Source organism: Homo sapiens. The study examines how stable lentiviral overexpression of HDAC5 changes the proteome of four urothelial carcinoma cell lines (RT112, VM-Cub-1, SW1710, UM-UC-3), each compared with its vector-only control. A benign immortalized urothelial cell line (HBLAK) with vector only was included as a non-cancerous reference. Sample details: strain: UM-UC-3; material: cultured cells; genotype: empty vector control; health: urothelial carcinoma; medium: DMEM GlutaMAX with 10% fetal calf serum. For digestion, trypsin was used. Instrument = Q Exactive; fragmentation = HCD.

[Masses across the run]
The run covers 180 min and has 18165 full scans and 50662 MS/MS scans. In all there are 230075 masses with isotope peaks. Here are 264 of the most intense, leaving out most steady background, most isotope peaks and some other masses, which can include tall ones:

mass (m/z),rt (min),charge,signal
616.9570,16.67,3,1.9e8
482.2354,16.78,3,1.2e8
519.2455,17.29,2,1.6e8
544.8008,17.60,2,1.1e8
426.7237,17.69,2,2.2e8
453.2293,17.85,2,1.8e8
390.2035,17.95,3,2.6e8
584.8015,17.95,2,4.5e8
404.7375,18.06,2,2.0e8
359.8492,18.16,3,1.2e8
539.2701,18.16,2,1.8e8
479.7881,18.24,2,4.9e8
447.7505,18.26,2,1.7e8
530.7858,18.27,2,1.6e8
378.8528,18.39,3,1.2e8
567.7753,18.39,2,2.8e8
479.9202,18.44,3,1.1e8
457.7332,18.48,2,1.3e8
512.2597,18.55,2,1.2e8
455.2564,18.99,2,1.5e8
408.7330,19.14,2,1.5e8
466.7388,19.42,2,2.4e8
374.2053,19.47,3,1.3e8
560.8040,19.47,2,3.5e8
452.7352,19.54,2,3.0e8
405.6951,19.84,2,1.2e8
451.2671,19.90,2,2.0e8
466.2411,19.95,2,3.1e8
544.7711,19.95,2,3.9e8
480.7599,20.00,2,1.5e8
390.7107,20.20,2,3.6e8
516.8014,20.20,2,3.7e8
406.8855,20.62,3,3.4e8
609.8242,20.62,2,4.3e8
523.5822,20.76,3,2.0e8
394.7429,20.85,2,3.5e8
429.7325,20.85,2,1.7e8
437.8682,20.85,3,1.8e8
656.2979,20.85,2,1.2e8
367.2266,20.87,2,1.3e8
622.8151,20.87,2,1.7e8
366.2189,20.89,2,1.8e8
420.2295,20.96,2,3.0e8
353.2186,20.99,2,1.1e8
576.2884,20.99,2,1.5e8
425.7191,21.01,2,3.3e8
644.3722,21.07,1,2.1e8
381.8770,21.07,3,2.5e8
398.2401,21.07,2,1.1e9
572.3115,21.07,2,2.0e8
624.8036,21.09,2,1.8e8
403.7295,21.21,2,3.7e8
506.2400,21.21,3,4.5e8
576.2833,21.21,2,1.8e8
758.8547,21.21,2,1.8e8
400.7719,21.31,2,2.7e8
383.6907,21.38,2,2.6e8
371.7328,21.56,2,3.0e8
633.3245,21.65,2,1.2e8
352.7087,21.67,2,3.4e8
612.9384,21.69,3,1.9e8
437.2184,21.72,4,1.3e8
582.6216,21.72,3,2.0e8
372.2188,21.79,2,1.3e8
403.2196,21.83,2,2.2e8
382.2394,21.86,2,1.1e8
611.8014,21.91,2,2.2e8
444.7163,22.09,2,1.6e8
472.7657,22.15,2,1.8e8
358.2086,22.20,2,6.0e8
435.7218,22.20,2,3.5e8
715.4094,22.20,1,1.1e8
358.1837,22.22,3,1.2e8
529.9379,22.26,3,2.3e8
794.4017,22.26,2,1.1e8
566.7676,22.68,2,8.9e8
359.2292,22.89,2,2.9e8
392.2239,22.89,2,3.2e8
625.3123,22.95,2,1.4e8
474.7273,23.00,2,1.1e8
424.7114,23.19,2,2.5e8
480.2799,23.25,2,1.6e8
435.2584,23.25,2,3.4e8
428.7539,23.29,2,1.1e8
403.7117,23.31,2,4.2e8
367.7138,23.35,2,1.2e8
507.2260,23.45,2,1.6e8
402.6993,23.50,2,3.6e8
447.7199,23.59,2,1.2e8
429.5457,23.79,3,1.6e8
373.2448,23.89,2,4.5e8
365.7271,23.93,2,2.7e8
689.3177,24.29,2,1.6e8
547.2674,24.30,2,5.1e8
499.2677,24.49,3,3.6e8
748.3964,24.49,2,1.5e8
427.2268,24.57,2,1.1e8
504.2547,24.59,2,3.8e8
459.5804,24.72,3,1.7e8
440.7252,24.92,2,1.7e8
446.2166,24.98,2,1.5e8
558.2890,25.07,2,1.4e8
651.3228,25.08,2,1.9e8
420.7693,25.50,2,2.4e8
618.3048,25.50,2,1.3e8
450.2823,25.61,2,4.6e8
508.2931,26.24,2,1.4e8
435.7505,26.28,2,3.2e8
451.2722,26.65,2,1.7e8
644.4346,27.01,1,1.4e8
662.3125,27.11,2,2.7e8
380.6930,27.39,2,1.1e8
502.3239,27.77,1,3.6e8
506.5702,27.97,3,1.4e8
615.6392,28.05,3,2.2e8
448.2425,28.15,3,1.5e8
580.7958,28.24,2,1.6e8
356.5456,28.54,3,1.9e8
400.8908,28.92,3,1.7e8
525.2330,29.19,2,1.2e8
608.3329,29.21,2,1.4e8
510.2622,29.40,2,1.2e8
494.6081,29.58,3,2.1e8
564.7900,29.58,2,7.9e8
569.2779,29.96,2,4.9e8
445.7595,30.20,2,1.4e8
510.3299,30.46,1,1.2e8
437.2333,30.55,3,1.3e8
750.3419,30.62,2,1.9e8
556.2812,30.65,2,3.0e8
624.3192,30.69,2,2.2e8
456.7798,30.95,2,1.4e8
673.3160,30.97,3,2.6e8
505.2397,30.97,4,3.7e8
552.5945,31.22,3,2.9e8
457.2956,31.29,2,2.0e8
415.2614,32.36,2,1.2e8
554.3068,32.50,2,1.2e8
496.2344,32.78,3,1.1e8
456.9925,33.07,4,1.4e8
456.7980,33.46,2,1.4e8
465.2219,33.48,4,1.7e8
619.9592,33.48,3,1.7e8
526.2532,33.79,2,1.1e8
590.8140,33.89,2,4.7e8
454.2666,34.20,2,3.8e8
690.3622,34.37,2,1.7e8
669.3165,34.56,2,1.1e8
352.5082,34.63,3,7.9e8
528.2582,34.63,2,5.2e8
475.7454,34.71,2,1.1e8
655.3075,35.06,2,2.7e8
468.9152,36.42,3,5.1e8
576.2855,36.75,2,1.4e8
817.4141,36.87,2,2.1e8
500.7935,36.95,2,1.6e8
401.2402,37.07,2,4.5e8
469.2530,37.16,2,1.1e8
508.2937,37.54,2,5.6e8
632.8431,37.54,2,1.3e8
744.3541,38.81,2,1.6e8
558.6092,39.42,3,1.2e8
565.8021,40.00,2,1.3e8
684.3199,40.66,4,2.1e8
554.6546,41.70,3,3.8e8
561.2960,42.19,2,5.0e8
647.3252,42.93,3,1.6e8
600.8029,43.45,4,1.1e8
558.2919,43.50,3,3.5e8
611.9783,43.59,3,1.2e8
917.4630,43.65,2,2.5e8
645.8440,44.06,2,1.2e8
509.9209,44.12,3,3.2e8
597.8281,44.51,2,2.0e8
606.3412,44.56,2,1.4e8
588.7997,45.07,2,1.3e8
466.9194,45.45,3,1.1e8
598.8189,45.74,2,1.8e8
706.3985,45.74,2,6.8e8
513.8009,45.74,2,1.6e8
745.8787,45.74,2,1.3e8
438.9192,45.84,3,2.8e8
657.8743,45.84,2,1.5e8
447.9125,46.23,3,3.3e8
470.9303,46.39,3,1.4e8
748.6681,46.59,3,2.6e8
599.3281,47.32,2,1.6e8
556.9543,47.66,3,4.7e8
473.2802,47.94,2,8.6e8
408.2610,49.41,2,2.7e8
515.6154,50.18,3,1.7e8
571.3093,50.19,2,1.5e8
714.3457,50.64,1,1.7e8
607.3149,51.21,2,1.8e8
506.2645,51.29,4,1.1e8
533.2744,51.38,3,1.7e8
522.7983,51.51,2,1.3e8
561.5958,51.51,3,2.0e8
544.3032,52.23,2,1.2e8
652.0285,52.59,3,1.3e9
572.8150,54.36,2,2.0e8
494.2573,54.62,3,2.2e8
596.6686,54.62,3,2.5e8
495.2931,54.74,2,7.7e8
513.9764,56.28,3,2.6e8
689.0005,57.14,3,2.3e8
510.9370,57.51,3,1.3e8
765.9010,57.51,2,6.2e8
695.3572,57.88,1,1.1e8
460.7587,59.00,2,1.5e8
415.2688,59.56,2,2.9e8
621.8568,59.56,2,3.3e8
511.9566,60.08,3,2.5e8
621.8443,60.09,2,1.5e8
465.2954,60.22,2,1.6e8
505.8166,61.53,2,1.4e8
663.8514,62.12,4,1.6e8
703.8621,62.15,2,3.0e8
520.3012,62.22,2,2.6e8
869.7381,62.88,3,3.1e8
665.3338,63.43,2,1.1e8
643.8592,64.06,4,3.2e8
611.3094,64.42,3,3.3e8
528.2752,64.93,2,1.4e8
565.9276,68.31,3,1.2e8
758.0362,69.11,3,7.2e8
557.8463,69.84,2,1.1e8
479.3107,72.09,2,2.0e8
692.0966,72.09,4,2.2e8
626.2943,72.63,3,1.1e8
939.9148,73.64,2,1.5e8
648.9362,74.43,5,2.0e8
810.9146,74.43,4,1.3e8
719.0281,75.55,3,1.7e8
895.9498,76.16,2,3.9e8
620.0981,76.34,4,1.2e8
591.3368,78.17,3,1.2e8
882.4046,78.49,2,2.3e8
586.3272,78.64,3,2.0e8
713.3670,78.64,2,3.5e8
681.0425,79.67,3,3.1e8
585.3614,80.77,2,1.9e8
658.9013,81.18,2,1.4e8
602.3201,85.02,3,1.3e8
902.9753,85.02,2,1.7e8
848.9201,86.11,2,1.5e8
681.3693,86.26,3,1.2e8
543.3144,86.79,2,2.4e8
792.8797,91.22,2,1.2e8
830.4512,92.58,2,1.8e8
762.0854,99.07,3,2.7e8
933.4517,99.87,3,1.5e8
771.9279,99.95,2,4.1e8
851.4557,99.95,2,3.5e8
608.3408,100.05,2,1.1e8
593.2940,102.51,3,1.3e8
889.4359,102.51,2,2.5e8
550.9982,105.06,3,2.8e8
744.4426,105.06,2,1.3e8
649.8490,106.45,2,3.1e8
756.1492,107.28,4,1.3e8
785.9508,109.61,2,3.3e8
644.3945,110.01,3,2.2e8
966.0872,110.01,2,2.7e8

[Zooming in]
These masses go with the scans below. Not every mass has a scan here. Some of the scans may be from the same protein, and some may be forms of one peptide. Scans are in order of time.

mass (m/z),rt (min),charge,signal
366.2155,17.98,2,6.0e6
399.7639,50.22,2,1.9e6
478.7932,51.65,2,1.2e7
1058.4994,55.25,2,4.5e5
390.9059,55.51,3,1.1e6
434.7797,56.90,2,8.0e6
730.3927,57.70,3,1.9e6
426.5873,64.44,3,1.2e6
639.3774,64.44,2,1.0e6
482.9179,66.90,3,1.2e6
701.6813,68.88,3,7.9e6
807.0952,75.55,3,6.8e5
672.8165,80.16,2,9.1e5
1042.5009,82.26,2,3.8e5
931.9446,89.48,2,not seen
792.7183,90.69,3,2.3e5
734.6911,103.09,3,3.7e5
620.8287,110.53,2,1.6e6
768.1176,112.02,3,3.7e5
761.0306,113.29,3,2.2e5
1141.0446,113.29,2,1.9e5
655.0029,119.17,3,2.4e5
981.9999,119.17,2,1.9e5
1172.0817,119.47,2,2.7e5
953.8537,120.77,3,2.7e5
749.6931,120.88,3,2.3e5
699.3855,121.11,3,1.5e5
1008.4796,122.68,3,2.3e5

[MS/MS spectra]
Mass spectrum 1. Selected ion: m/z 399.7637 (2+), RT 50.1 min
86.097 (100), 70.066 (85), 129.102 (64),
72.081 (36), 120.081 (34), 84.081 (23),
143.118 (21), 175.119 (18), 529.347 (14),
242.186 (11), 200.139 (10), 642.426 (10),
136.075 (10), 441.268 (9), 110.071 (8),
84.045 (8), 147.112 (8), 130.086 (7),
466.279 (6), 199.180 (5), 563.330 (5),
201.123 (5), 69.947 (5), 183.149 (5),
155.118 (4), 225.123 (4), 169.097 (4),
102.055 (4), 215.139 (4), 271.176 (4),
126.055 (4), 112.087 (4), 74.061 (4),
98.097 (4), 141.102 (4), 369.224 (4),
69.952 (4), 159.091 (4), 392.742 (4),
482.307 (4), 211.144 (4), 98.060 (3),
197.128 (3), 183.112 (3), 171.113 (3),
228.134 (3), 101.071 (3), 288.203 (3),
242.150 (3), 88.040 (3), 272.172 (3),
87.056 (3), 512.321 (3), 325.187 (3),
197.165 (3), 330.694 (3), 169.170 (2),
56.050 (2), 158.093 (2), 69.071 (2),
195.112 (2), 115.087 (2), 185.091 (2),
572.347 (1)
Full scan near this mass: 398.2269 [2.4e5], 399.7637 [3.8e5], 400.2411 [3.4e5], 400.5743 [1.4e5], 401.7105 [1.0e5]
Proposed peptides:
1) (+57.02)-VLAGILR (confidence 0.40)
2) (+57.02)-VLAGLIR (confidence 0.15)
3) another sequence or form (confidence 0.45)
Mass alone cannot separate the I and L versions.
Fragment matches, assuming the first: V immonium (72.081), L/I immonium (86.097), R-17 immonium (112.087), a1 (129.102), int. GI-28 (143.118), y1-17 (158.093), int. GI (171.113), y1 (175.119), int. LAG (242.150), a2 (242.186), y2-17 (271.176), y2 (288.203), y5-17 (512.321), y5 (529.347), y6 (642.426)

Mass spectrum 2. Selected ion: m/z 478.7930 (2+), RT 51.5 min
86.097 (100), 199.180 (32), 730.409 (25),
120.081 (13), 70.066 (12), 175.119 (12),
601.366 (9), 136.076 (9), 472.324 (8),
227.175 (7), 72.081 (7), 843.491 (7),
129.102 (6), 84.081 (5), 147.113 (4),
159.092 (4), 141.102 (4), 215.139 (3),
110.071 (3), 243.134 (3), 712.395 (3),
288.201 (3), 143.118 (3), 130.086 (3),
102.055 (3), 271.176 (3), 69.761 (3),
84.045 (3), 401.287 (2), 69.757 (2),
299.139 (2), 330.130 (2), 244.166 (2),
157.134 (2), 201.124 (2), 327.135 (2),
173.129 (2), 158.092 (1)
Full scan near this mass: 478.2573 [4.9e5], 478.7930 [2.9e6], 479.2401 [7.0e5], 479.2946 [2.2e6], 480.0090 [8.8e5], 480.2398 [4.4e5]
Proposed peptides:
1) LLEEALLR (confidence 0.98)
Fragment matches: E-18 immonium (84.045), L/I immonium (86.097), E immonium (102.055), y1-17 (158.092), y1 (175.119), a2 (199.180), int. LE-28 (215.139), b2 (227.175), int. LE (243.134), y2-17 (271.176), y2 (288.201), int. EEA (330.130), y3 (401.287), y4 (472.324), y5 (601.366), y6-18 (712.395), y6 (730.409), y7 (843.491)

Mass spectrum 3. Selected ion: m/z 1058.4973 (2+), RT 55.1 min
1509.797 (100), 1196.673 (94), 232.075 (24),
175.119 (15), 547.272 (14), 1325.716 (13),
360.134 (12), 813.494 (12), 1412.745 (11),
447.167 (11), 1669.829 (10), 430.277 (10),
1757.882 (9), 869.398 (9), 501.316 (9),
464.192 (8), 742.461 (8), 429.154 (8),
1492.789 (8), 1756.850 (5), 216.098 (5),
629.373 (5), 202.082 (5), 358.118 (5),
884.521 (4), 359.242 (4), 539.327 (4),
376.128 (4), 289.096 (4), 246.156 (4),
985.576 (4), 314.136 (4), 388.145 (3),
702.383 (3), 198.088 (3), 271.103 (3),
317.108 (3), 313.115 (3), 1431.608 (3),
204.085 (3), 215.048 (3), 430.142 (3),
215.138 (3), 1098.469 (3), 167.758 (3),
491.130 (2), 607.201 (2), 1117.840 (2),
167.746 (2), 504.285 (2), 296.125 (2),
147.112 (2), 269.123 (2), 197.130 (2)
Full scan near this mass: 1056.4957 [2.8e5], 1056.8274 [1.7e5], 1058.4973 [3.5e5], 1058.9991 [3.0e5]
Proposed peptides:
1) AC(+57.02)QSC(+57.02)PSEPNTAALQAALAR (confidence 0.99)
Fragment matches: y1 (175.119), int. QS-18 (198.088), int. QS (216.098), b2 (232.075), y2 (246.156), int. C(+57.02)Q (289.096), int. PSE-18 (296.125), int. PSE (314.136), int. C(+57.02)QS-18 (358.118), y3 (359.242), b3 (360.134), int. C(+57.02)QS (376.128), b4-18 (429.154), b4-17 (430.142), y4 (430.277), b4 (447.167), y5 (501.316), b5 (607.201), y6 (629.373), y7 (742.461), y8 (813.494), y9 (884.521), y10 (985.576), y12 (1196.673), y13 (1325.716), y14 (1412.745), y15-17 (1492.789), y15 (1509.797), y16 (1669.829), y17 (1756.850)

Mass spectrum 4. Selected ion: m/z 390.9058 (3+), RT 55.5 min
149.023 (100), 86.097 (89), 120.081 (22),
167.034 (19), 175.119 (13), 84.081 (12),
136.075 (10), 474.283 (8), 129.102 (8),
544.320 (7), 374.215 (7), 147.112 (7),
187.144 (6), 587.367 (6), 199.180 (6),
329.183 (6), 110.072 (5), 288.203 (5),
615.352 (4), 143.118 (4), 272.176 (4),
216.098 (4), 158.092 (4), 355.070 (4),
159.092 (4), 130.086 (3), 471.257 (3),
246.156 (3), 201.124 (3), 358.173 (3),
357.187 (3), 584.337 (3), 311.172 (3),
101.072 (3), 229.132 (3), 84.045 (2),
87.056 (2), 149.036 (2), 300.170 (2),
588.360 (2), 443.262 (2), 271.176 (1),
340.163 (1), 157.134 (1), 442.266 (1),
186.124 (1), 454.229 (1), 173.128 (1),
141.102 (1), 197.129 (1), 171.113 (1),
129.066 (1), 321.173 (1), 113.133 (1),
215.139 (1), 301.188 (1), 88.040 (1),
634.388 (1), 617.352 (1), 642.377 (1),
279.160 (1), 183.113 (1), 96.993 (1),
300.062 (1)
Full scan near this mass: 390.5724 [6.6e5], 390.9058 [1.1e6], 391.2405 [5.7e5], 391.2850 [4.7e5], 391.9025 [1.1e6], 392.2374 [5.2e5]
Proposed peptides:
1) KNDLIIWIR (confidence 0.99)
Fragment matches: K-17 immonium (84.081), L/I immonium (86.097), N immonium (87.056), D immonium (88.040), y1-17 (158.092), W immonium (159.092), y1 (175.119), y3-17^2 (229.132), y2-17 (271.176), y2 (288.203), b3-18 (340.163), b3 (358.173), a4 (443.262), b4-17 (454.229), b4 (471.257), y3 (474.283), b5 (584.337), y4 (587.367)

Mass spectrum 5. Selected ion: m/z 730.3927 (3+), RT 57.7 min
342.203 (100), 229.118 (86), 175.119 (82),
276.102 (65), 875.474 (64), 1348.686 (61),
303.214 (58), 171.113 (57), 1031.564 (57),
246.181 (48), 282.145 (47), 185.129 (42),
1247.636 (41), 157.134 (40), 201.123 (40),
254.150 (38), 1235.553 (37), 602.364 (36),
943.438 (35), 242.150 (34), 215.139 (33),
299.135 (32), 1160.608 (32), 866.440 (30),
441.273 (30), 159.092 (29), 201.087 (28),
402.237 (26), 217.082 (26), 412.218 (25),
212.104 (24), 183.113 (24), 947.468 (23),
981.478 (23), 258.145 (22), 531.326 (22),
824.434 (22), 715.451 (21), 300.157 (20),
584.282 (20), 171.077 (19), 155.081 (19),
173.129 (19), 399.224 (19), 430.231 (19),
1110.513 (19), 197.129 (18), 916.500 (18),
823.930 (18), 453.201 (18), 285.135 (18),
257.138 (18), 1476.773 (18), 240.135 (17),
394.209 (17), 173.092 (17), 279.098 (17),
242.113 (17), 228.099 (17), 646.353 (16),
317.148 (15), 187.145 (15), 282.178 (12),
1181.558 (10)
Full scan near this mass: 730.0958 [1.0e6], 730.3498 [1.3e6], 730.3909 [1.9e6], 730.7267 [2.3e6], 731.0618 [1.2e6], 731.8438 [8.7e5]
Proposed peptides:
1) LGSTAIGIQTSEGVC(+57.02)LAVEKR (confidence 0.99)
Fragment matches: b2 (171.113), y1 (175.119), b3-18 (240.135), int. AIG (242.150), b3 (258.145), int. AVE-18 (282.145), int. QTS-18 (299.135), int. AVE (300.157), y2 (303.214), int. QTS (317.148), a5 (402.237), b5-18 (412.218), b5 (430.231), y4 (531.326), y5 (602.364), y6 (715.451), y15^2 (823.930), y15^2 isotope (824.434), y7 (875.474), y9 (1031.564), y10 (1160.608), y11 (1247.636), y12 (1348.686)

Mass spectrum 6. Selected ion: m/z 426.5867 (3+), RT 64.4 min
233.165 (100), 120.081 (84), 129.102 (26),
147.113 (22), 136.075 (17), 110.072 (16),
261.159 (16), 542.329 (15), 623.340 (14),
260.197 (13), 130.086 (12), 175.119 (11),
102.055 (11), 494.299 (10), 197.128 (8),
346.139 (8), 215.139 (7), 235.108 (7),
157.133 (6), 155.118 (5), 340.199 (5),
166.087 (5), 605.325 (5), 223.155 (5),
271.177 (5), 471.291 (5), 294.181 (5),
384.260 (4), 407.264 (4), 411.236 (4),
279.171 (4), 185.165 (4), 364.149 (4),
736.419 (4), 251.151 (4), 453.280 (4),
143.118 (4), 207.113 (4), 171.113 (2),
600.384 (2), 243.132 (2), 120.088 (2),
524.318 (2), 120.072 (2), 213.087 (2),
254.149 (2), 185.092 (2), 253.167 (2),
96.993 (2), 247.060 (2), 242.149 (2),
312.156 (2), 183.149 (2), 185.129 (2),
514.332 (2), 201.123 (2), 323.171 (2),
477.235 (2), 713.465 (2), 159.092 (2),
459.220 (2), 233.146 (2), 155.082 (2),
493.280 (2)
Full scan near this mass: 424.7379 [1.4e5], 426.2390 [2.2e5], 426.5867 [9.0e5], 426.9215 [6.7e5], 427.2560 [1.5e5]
Proposed peptides:
1) KAALSALESFLK (confidence 0.99)
Fragment matches: E immonium (102.055), F immonium (120.081), y1-18 (129.102), y1-17 (130.086), y1 (147.113), b3-18 (253.167), b3-17 (254.149), y2 (260.197), b3 (271.177), int. ESF-18 (346.139), int. ESF (364.149), b4 (384.260), y3 (407.264), b5-18 (453.280), b5 (471.291), int. LESF (477.235), y4 (494.299), a6 (514.332), b6-18 (524.318), b6 (542.329), y5-18 (605.325), y5 (623.340), y6 (736.419)

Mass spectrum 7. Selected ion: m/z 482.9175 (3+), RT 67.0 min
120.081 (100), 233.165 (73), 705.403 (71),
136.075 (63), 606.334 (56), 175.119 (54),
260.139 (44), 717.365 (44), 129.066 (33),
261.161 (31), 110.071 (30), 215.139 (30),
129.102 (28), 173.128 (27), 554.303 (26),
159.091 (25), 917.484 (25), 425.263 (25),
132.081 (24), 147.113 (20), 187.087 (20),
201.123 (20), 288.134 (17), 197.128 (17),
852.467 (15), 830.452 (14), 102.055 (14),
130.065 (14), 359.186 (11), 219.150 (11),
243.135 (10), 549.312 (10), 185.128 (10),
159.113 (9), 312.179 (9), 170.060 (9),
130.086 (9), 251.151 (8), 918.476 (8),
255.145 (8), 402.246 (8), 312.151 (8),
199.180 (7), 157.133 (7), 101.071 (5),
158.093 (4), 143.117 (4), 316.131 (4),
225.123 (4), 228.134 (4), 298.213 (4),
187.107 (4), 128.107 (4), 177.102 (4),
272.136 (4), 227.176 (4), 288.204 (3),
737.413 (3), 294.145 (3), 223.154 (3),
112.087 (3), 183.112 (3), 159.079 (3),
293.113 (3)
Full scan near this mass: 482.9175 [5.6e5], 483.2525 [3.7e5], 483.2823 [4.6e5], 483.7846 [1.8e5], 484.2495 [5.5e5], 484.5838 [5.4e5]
Proposed peptides:
1) TWELSLYELHR (confidence 0.99)
Fragment matches: E immonium (102.055), H immonium (110.071), R-17 immonium (112.087), Y immonium (136.075), y1-17 (158.093), W immonium (159.091), y1 (175.119), a2 (260.139), b2 (288.134), y2 (312.179), y5^2 (359.186), y3 (425.263), y4 (554.303), y5 (717.365), y6 (830.452), y7 (917.484)

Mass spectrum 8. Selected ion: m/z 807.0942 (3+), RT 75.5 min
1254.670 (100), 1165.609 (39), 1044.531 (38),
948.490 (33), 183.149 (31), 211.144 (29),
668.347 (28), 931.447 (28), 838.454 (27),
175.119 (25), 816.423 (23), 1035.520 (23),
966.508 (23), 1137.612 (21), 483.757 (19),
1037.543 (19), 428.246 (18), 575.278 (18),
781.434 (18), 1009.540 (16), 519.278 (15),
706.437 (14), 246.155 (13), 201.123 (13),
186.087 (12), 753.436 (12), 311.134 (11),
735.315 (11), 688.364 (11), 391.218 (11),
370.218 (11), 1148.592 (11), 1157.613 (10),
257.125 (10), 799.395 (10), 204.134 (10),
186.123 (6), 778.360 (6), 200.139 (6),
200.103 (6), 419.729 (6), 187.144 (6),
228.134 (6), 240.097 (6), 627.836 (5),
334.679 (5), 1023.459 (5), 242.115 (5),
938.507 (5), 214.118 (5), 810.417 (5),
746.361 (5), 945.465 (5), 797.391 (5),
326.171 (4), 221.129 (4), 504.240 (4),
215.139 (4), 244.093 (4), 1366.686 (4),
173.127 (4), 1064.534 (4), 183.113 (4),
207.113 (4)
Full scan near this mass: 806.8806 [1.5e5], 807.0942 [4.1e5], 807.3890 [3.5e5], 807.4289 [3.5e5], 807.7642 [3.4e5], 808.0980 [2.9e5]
Proposed peptides:
1) (+57.02)-VGRPSNIGQAQPIIDQLAEEAR (confidence 0.75)
2) another sequence or form (confidence 0.25)
Fragment matches: y1 (175.119), int. PI-28 (183.149), int. GQ (186.087), a2 (186.123), int. QA (200.103), int. NI-28 (200.139), int. PI (211.144), b2 (214.118), int. NI (228.134), int. DQ (244.093), y2 (246.155), int. GQA (257.125), b6^2 (334.679), b3 (370.218), b7^2 (391.218), b8^2 (419.729), b9^2 (483.757), y4 (504.240), b10^2 (519.278), y5 (575.278), y11^2 (627.836), b6 (668.347), y6 (688.364), a7 (753.436), b7 (781.434), y7-17 (799.395), y7 (816.423), b8 (838.454), y8 (931.447), b9-18 (948.490), b9 (966.508), b10 (1037.543), y9 (1044.531), a11 (1137.612), b11-17 (1148.592), y10 (1157.613), b11 (1165.609), y11 (1254.670)

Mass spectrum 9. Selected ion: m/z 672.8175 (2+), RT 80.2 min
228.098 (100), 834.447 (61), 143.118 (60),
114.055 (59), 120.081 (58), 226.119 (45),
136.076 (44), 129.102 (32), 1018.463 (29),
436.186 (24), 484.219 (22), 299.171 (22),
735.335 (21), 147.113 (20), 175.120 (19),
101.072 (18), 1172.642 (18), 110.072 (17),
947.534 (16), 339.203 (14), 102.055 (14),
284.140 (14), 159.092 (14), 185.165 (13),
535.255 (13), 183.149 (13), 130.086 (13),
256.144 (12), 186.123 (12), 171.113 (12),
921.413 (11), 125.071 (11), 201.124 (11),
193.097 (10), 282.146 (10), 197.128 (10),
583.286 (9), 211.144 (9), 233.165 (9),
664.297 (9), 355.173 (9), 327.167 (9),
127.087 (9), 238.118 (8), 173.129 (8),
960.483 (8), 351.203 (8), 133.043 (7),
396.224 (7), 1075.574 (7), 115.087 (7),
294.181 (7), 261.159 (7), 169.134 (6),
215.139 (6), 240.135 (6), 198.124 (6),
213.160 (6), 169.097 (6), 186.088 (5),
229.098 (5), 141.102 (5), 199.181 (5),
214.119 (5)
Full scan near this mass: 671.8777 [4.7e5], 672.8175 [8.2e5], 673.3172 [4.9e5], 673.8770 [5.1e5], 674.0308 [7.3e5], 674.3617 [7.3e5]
Proposed peptides:
1) (+42.01)-ANVPWAEVC(+57.02)EK (confidence 0.99)
Fragment matches: E immonium (102.055), b1 (114.055), y1-18 (129.102), y1-17 (130.086), C(cam) immonium (133.043), y1 (147.113), W immonium (159.092), b2 (228.098), a3 (299.171), b3 (327.167), y3 (436.186), int. PWAE (484.219), y4 (535.255), int. PWAEV (583.286), y5 (664.297), y6 (735.335), y7 (921.413), y8 (1018.463)

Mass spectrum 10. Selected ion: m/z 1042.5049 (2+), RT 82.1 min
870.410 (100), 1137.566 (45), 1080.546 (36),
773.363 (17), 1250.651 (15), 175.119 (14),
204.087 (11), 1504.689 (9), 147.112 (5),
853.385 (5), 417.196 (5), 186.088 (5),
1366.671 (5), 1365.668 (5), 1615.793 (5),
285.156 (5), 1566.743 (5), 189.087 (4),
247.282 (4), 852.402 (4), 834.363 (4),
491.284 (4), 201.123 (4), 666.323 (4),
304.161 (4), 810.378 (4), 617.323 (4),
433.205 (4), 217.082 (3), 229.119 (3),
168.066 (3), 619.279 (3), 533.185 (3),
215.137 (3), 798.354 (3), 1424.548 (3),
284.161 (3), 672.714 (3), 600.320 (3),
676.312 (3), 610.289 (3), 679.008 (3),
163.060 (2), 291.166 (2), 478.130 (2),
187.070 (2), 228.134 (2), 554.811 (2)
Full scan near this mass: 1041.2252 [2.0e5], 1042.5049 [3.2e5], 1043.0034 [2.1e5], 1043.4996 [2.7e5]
Proposed peptides:
1) TSLDTSNDLGPLPPGWEER (confidence 0.99)
Fragment matches: y1 (175.119), b2 (189.087), int. SL (201.123), int. DT (217.082), int. LD (229.119), b3-18 (284.161), y2 (304.161), b4 (417.196), y3 (433.205), y11-17^2 (617.323), y4 (619.279), y5 (676.312), y6 (773.363), y7-18 (852.402), y7-17 (853.385), y7 (870.410), y9 (1080.546), y10 (1137.566), y11 (1250.651), y12 (1365.668), y12 isotope (1366.671), y14 (1566.743)

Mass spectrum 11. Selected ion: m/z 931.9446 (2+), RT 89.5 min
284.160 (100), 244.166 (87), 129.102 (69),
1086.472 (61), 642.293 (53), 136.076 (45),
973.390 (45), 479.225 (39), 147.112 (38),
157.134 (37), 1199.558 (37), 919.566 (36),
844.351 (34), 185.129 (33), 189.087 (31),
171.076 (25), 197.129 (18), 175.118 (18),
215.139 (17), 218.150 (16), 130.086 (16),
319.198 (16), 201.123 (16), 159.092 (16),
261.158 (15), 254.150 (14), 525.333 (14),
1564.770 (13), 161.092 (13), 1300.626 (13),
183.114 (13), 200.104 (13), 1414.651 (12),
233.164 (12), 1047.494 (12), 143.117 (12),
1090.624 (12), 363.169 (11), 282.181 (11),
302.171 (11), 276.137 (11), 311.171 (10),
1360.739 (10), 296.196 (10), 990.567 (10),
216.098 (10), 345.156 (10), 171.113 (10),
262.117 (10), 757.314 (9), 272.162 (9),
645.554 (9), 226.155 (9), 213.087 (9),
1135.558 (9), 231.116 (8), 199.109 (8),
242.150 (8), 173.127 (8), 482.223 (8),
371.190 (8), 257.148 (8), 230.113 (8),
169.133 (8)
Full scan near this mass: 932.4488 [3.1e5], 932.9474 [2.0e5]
Proposed peptides:
1) STLFNTLLESDYC(+57.02)TAK (confidence 0.99)
Fragment matches: y1-18 (129.102), y1-17 (130.086), Y immonium (136.076), y1 (147.112), a2 (161.092), b2-18 (171.076), b2 (189.087), int. TL-18 (197.129), y2-17 (201.123), int. TL (215.139), int. NT (216.098), y2 (218.150), int. LF-28 (233.164), int. LF (261.158), int. FN (262.117), b3-18 (284.160), b3 (302.171), y3 (319.198), int. FNT-18 (345.156), int. FNT (363.169), y4 (479.225), y5 (642.293), y6 (757.314), y7 (844.351), y8 (973.390), y9 (1086.472), y10 (1199.558), y11 (1300.626), y12 (1414.651)

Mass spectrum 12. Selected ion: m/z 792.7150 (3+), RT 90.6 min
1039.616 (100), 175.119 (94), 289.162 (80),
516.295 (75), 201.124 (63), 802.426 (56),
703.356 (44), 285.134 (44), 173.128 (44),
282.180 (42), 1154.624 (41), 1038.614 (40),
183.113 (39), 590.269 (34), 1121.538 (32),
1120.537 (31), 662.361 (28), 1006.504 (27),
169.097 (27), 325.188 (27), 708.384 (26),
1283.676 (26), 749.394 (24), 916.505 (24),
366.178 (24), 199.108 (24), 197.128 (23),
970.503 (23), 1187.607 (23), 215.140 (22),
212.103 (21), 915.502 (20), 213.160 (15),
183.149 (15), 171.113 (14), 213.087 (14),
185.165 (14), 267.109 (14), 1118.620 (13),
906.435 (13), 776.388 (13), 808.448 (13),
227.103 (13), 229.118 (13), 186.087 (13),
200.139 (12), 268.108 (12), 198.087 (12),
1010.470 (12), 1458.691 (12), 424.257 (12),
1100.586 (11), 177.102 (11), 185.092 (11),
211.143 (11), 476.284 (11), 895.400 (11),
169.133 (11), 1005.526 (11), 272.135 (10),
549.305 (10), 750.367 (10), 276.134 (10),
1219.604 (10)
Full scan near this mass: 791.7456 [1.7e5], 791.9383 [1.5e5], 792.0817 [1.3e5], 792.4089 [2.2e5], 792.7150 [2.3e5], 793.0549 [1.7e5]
Proposed peptides:
1) EHVISIEDSFVNSQEWTLSR (confidence 0.90)
Fragment matches: y1 (175.119), b2 (267.109), b3 (366.178), y4 (476.284), y5 (662.361), y8 (1006.504), b9 (1010.470), y9 (1120.537), y9 isotope (1121.538), y10 (1219.604)
Apparently also in the isolation window: FHPNLVVGGTYSGQIVLWDNR, charge 3, m/z 791.41; its peaks: b2 (285.134), y2 (289.162), y4 (590.269), y5 (703.356), b6 (708.384), y6 (802.426), y7 (915.502), y9 (1100.586)

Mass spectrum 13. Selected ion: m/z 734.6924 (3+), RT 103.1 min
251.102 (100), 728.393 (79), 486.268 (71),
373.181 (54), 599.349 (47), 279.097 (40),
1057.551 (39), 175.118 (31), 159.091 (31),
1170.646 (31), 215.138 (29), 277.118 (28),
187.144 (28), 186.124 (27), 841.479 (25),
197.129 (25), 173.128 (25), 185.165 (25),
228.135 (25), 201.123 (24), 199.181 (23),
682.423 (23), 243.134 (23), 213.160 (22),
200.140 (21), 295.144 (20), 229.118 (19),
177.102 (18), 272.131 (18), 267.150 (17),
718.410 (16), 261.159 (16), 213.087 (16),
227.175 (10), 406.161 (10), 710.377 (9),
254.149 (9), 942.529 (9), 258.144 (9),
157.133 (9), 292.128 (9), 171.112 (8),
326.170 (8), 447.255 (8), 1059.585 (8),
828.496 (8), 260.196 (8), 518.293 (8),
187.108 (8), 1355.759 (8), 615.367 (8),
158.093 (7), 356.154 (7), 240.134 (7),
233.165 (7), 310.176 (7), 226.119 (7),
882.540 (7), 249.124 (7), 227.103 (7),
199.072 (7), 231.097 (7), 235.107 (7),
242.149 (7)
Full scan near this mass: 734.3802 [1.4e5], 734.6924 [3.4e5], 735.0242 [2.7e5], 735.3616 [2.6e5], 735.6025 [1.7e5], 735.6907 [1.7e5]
Proposed peptides:
1) DYFEEYGKIDTIEIITD(-18.01)R (confidence 0.80)
2) DYFEEYGKIDTIEIIT(-18.01)DR (confidence 0.10)
These differ only in where the modification sits.
Fragment matches, assuming the first: y1-17 (158.093), y1 (175.118), int. GK (186.124), int. TI-28 (187.144), int. TI-18 (197.129), int. TD(-18.01) (199.072), int. II-28 (199.181), int. ID-28 (201.123), int. TI (215.138), int. II (227.175), int. ID (229.118), int. IE (243.134), int. FE-28 (249.124), a2 (251.102), y2 (272.131), int. FE (277.118), b2 (279.097), y3-17 (356.154), y3 (373.181), int. FEE (406.161), y4 (486.268), y5 (599.349), y6-18 (710.377), y6 (728.393), y7 (841.479), y8 (942.529), y9 (1057.551), y10 (1170.646), y12 (1355.759)

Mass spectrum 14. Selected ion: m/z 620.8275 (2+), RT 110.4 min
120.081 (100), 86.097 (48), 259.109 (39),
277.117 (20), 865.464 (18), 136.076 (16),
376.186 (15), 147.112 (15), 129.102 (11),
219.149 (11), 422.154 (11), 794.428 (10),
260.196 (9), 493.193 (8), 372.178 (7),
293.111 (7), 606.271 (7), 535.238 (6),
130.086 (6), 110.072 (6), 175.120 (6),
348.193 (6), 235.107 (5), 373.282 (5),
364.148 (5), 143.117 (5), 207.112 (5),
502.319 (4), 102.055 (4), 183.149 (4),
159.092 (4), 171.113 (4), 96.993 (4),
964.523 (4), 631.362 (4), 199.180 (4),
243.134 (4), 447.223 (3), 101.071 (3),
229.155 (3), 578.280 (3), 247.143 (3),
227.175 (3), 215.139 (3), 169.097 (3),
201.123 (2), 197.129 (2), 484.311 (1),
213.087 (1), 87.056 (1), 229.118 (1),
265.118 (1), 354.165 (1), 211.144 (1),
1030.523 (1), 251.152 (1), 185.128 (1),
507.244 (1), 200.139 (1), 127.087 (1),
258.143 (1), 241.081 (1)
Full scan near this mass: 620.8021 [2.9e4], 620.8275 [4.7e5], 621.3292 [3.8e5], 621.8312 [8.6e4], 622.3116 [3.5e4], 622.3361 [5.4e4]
Proposed peptides:
1) (+42.01)-SFVAYEELIK (confidence 0.99)
Fragment matches: L/I immonium (86.097), a1 (102.055), F immonium (120.081), y1-18 (129.102), y1-17 (130.086), Y immonium (136.076), int. VA-28 (143.117), y1 (147.112), int. VA (171.113), int. LI-28 (199.180), int. AY-28 (207.112), int. EL-28 (215.139), int. FV-28 (219.149), int. LI (227.175), int. AY (235.107), int. EL (243.134), int. FV (247.143), b2-18 (259.109), y2 (260.196), int. YE-28 (265.118), b2 (277.117), int. YE (293.111), a3 (348.193), int. EEL-18 (354.165), int. AYE (364.148), int. EEL (372.178), y3 (373.282), b3 (376.186), int. YEE (422.154), b4 (447.223), y4-18 (484.311), int. AYEE (493.193), y4 (502.319), int. YEEL (535.238), y5 (631.362), y6 (794.428), y7 (865.464)

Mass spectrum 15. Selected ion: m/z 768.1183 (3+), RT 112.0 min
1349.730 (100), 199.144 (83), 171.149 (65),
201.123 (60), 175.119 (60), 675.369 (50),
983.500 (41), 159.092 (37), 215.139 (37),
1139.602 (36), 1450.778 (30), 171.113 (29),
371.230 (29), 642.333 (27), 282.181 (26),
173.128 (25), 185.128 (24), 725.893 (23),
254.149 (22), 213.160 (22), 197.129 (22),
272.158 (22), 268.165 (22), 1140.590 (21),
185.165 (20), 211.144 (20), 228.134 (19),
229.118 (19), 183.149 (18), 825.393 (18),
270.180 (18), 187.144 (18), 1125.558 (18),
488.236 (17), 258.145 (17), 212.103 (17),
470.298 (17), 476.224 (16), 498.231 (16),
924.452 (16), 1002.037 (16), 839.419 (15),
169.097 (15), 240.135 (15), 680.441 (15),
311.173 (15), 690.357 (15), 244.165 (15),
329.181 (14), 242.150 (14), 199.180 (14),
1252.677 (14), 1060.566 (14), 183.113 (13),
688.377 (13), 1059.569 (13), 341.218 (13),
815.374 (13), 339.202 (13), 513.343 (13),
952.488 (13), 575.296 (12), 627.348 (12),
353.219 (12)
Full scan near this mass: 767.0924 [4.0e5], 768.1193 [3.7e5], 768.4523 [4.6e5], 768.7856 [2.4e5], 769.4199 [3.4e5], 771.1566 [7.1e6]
Proposed peptides:
1) VVITGIGLVTPLGVGTHLVWDR (confidence 0.99)
Fragment matches: W immonium (159.092), a2 (171.149), y1 (175.119), b2 (199.144), int. GIG (228.134), int. VGT-18 (240.135), int. ITG-18 (254.149), int. VGT (258.145), int. PLG (268.165), int. GLV (270.180), int. ITG (272.158), int. TGIG (329.181), int. GIGL (341.218), int. VITG (371.230), b5 (470.298), y3 (476.224), y4 (575.296), y12^2 (675.369), y5 (688.377), y13^2 (725.893), y8 (983.500), y10 (1139.602), y11 (1252.677), y12 (1349.730), y13 (1450.778)

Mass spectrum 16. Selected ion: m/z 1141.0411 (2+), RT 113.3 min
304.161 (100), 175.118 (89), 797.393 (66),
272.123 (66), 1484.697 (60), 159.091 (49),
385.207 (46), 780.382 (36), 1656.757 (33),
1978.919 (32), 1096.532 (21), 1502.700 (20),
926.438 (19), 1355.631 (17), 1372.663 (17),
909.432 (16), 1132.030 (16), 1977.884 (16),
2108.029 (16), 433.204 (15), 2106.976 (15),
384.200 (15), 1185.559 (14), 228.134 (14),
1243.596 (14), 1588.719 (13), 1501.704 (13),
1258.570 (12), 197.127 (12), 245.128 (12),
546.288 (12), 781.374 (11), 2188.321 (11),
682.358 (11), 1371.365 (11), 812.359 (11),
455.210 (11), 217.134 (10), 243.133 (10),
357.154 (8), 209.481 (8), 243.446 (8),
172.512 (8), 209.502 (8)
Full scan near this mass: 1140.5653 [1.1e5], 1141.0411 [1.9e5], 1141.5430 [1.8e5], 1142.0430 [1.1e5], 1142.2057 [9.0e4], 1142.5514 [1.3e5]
Proposed peptides:
1) (-17.03)-QLPFRGDEGIFEESFIEER (confidence 0.99)
Fragment matches: y1 (175.118), a2 (197.127), int. PF-28 (217.134), int. IE (243.133), int. PF (245.128), y2 (304.161), y3 (433.204), y4 (546.288), b6 (682.358), y6 (780.382), b7 (797.393), y7 (909.432), b8 (926.438), b10 (1096.532), precursor-18^2 (1132.030), y9 (1185.559), b11 (1243.596), y11 (1355.631), b12 (1372.663), y12 (1484.697), b13 (1501.704), b13 isotope (1502.700), b14 (1588.719), y14 (1656.757), b17 (1977.884), b18 (2106.976)

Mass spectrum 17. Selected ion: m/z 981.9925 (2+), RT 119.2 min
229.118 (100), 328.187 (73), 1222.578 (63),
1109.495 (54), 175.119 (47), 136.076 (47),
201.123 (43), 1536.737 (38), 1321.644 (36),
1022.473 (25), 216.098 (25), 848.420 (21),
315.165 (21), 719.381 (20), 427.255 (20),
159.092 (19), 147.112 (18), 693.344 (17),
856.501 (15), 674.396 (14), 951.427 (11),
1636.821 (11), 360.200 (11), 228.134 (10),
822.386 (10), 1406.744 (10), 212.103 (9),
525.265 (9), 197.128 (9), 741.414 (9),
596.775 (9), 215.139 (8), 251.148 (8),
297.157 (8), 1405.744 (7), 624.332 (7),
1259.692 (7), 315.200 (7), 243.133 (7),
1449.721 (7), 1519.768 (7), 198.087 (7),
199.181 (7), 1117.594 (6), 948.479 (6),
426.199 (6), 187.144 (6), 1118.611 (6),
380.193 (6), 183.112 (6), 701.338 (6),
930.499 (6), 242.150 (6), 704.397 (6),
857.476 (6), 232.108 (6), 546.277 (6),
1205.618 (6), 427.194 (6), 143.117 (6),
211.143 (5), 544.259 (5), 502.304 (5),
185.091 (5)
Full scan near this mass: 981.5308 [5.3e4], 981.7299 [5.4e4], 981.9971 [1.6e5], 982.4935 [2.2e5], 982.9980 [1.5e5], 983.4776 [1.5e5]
Proposed peptides:
1) DLVVSQVISAEEFWANR (confidence 0.90)
Fragment matches: W immonium (159.092), y1 (175.119), int. SQ-18 (198.087), a2 (201.123), int. SQ (216.098), int. QV (228.134), b2 (229.118), int. VSQ-18 (297.157), int. VSQ (315.165), b3 (328.187), y3 (360.200), b4 (427.255), y4 (546.277), b6-18 (624.332), y5 (693.344), b7 (741.414), y6 (822.386), y7 (951.427), y8 (1022.473), y9 (1109.495), y10 (1222.578), y11 (1321.644), y12 (1449.721), y13 (1536.737)

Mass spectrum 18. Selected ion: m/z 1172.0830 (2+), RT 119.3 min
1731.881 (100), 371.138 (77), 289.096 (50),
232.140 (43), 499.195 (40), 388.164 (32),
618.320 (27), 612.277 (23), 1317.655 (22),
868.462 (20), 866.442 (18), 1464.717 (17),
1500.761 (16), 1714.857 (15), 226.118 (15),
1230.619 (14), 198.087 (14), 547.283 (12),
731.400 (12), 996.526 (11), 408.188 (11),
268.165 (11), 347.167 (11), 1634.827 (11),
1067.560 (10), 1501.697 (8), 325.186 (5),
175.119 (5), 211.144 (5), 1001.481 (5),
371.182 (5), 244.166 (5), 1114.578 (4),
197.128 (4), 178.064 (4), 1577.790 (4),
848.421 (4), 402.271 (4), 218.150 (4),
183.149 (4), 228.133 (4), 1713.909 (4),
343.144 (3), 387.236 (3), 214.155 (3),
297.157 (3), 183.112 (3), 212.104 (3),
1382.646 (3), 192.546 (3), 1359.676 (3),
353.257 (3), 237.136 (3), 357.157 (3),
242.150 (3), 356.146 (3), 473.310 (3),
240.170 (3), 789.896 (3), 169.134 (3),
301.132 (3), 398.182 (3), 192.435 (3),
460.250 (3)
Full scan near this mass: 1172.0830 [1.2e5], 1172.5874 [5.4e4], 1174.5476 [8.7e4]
Proposed peptides:
1) (-17.03)-QVC(+57.02)QLPGLFSYAQHIASIDGR (confidence 0.99)
Fragment matches: y1 (175.119), a2 (183.112), int. LP-28 (183.149), int. LP (211.144), int. QL-28 (214.155), y2 (232.140), int. QL (242.150), int. LPG (268.165), int. C(+57.02)Q (289.096), a3 (343.144), y3 (347.167), b3 (371.138), int. VC(+57.02)Q (388.164), y4 (460.250), b4 (499.195), y5 (547.283), b5 (612.277), y6 (618.320), y7 (731.400), y16^2 (866.442), y8 (868.462), y9 (996.526), y10 (1067.560), y11 (1230.619), y12 (1317.655), y13 (1464.717), y14 (1577.790), y15 (1634.827), y16-17 (1714.857), y16 (1731.881)

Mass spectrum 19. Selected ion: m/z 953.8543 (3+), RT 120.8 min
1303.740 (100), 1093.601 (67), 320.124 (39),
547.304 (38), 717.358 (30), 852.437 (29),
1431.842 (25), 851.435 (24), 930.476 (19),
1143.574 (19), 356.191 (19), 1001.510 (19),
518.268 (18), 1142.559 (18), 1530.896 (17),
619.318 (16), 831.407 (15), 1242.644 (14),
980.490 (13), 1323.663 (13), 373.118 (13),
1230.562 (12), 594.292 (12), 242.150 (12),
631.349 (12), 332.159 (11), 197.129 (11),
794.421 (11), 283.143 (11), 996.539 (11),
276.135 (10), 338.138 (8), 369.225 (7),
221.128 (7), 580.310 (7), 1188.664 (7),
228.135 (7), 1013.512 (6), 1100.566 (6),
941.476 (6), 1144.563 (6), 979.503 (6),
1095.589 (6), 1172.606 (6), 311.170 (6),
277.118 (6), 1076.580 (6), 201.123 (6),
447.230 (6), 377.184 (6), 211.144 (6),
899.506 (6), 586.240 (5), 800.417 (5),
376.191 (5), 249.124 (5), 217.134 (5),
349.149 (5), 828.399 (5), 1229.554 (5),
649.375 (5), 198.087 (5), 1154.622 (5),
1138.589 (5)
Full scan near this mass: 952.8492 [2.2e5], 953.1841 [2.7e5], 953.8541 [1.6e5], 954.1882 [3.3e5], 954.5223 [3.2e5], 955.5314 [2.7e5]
Proposed peptides:
1) SSYFTFQLQNIVKPLPPVYLTFTR (confidence 0.90)
Fragment matches: b3-18 (320.124), b3 (338.138), int. LQN (356.191), int. TFQ (377.184), y9^2 (547.304), b5 (586.240), y6 (800.417), y7 (899.506), y8 (996.539), y9-17 (1076.580), y9 (1093.601), y10-18 (1188.664), y11 (1303.740), y12 (1431.842), y13 (1530.896)

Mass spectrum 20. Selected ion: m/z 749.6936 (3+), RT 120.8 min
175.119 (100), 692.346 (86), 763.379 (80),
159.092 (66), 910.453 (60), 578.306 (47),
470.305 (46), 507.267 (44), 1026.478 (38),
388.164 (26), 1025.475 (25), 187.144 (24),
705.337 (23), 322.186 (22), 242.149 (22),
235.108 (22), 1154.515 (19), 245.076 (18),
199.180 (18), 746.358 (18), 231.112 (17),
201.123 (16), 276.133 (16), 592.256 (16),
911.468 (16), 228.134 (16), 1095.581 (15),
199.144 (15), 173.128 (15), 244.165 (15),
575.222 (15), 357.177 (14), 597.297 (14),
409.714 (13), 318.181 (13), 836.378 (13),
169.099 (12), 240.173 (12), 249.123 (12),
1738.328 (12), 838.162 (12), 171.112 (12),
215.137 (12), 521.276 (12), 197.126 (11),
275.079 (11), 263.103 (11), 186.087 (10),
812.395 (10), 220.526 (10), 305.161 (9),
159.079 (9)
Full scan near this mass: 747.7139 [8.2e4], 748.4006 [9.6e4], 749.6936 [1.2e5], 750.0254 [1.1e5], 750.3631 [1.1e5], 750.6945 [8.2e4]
Proposed peptides:
1) FGINC(+57.02)LIQFEDFANANAFR (confidence 0.99)
Fragment matches: int. GI (171.112), y1 (175.119), int. AN (186.087), int. IN (228.134), int. DF-28 (235.108), int. IQ (242.149), int. ED (245.076), int. DF (263.103), int. NC(+57.02) (275.079), int. QF (276.133), y2-17 (305.161), b3 (318.181), y2 (322.186), int. INC(+57.02) (388.164), y4 (507.267), b5-17 (575.222), y5 (578.306), b5 (592.256), y6 (692.346), b6 (705.337), y7-17 (746.358), y7 (763.379), y8 (910.453), y9 (1025.475), y10 (1154.515)

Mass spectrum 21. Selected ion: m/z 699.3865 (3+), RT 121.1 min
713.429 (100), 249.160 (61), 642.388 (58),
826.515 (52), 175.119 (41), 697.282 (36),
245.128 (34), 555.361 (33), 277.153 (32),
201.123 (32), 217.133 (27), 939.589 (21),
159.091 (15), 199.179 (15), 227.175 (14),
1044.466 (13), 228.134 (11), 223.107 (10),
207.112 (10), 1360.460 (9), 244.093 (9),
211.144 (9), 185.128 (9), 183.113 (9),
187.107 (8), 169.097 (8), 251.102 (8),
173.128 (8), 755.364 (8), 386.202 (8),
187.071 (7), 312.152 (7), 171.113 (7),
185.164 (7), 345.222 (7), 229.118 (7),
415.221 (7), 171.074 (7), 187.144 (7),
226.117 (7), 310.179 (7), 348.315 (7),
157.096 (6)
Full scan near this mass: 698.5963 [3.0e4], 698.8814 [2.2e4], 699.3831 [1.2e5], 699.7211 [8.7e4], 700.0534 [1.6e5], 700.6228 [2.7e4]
Proposed peptides:
1) LYAPFYSSDILIASPLGLR (confidence 0.99)
Fragment matches: int. AP (169.097), int. LG (171.113), y1 (175.119), int. IA (185.128), int. IL-28 (199.179), int. DI-28 (201.123), int. PL (211.144), int. PF-28 (217.133), int. YS-28 (223.107), int. IL (227.175), int. DI (229.118), int. PF (245.128), a2 (249.160), int. YS (251.102), b2 (277.153), y3 (345.222), y5 (555.361), y6 (642.388), int. PFYSSD (697.282), y7 (713.429), b6 (755.364), y8 (826.515), y9 (939.589), b9 (1044.466)

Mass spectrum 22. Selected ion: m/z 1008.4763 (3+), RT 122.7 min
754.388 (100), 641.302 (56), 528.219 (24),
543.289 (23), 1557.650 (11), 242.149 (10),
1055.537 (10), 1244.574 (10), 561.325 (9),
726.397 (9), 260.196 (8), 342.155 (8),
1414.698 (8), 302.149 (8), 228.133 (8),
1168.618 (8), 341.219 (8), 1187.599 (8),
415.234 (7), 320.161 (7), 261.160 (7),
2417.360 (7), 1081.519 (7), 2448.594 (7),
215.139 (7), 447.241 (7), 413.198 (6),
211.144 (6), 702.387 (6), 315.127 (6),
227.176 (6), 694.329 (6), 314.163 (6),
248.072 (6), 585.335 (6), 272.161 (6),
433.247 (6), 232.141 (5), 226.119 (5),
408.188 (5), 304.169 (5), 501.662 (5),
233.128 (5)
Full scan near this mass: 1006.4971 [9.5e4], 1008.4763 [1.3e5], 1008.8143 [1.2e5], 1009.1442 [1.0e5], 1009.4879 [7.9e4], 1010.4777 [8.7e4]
Proposed peptides:
1) (+57.02)-HFADLLPGFLQAVNDSC(+57.02)YQNDDSVLK (confidence 0.35)
2) another sequence or form (confidence 0.65)
Fragment matches: int. LP (211.144), y4-17^2 (215.139), int. LL (227.176), int. LQ (242.149), int. SC(+57.02) (248.072), y2 (260.196), int. FL (261.160), y5-18^2 (272.161), int. PGF (302.149), a2 (314.163), b2 (342.155), b3 (413.198), int. LPGF (415.234), b4 (528.219), int. PGFLQ (543.289), y5 (561.325), b5 (641.302), a6 (726.397), b6 (754.388), b9 (1055.537), y9 (1081.519), b10 (1168.618), y13 (1557.650)

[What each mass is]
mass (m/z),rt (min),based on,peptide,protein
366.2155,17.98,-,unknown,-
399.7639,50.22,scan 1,(+57.02)-VLAGILR (only a guess),"GEMIN4 (or a close relative), if the peptide is right"
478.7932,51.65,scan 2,LLEEALLR,PRKDC (or a close relative)
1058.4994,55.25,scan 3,AC(+57.02)QSC(+57.02)PSEPNTAALQAALAR,IPO4
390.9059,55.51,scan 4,KNDLIIWIR,ERCC6L
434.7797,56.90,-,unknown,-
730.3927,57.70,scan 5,LGSTAIGIQTSEGVC(+57.02)LAVEKR,PSMA5
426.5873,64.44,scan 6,KAALSALESFLK,PRKDC
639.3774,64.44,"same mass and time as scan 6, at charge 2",KAALSALESFLK,PRKDC
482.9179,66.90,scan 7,TWELSLYELHR,RING1
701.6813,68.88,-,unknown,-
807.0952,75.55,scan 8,(+57.02)-VGRPSNIGQAQPIIDQLAEEAR (uncertain),"PUF60, if the peptide is right"
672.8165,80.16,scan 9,(+42.01)-ANVPWAEVC(+57.02)EK,KIFBP
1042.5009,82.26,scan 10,TSLDTSNDLGPLPPGWEER,NEDD4
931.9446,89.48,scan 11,STLFNTLLESDYC(+57.02)TAK,NOA1
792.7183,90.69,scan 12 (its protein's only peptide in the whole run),EHVISIEDSFVNSQEWTLSR,AGAP3 (rests on one peptide)
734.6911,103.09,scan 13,DYFEEYGKIDTIEIITD(-18.01)R (site uncertain),HNRNPA2B1
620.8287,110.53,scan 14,(+42.01)-SFVAYEELIK,TRMT61A
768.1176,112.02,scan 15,VVITGIGLVTPLGVGTHLVWDR,OXSM
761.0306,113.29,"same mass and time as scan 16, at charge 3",(-17.03)-QLPFRGDEGIFEESFIEER,SNX12
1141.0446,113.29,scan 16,(-17.03)-QLPFRGDEGIFEESFIEER,SNX12
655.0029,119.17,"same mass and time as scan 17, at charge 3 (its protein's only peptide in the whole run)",DLVVSQVISAEEFWANR,GTF2H1 (rests on one peptide)
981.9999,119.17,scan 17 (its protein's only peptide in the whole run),DLVVSQVISAEEFWANR,GTF2H1 (rests on one peptide)
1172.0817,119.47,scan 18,(-17.03)-QVC(+57.02)QLPGLFSYAQHIASIDGR,MTCH2
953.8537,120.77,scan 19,SSYFTFQLQNIVKPLPPVYLTFTR,IL13RA2
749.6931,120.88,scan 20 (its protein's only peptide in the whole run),FGINC(+57.02)LIQFEDFANANAFR,ME3 (rests on one peptide)
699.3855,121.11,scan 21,LYAPFYSSDILIASPLGLR,UTP25
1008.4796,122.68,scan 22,(+57.02)-HFADLLPGFLQAVNDSC(+57.02)YQNDDSVLK (only a guess),"IPO5, if the peptide is right"

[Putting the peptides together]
- Scans 2 and 6: 2 peptides of DNA-dependent protein kinase catalytic subunit (PRKDC, P78527). These scans cover residues 310-321 and 2892-2899 of its 4128 residues. 1 of the peptides could also come from a close relative.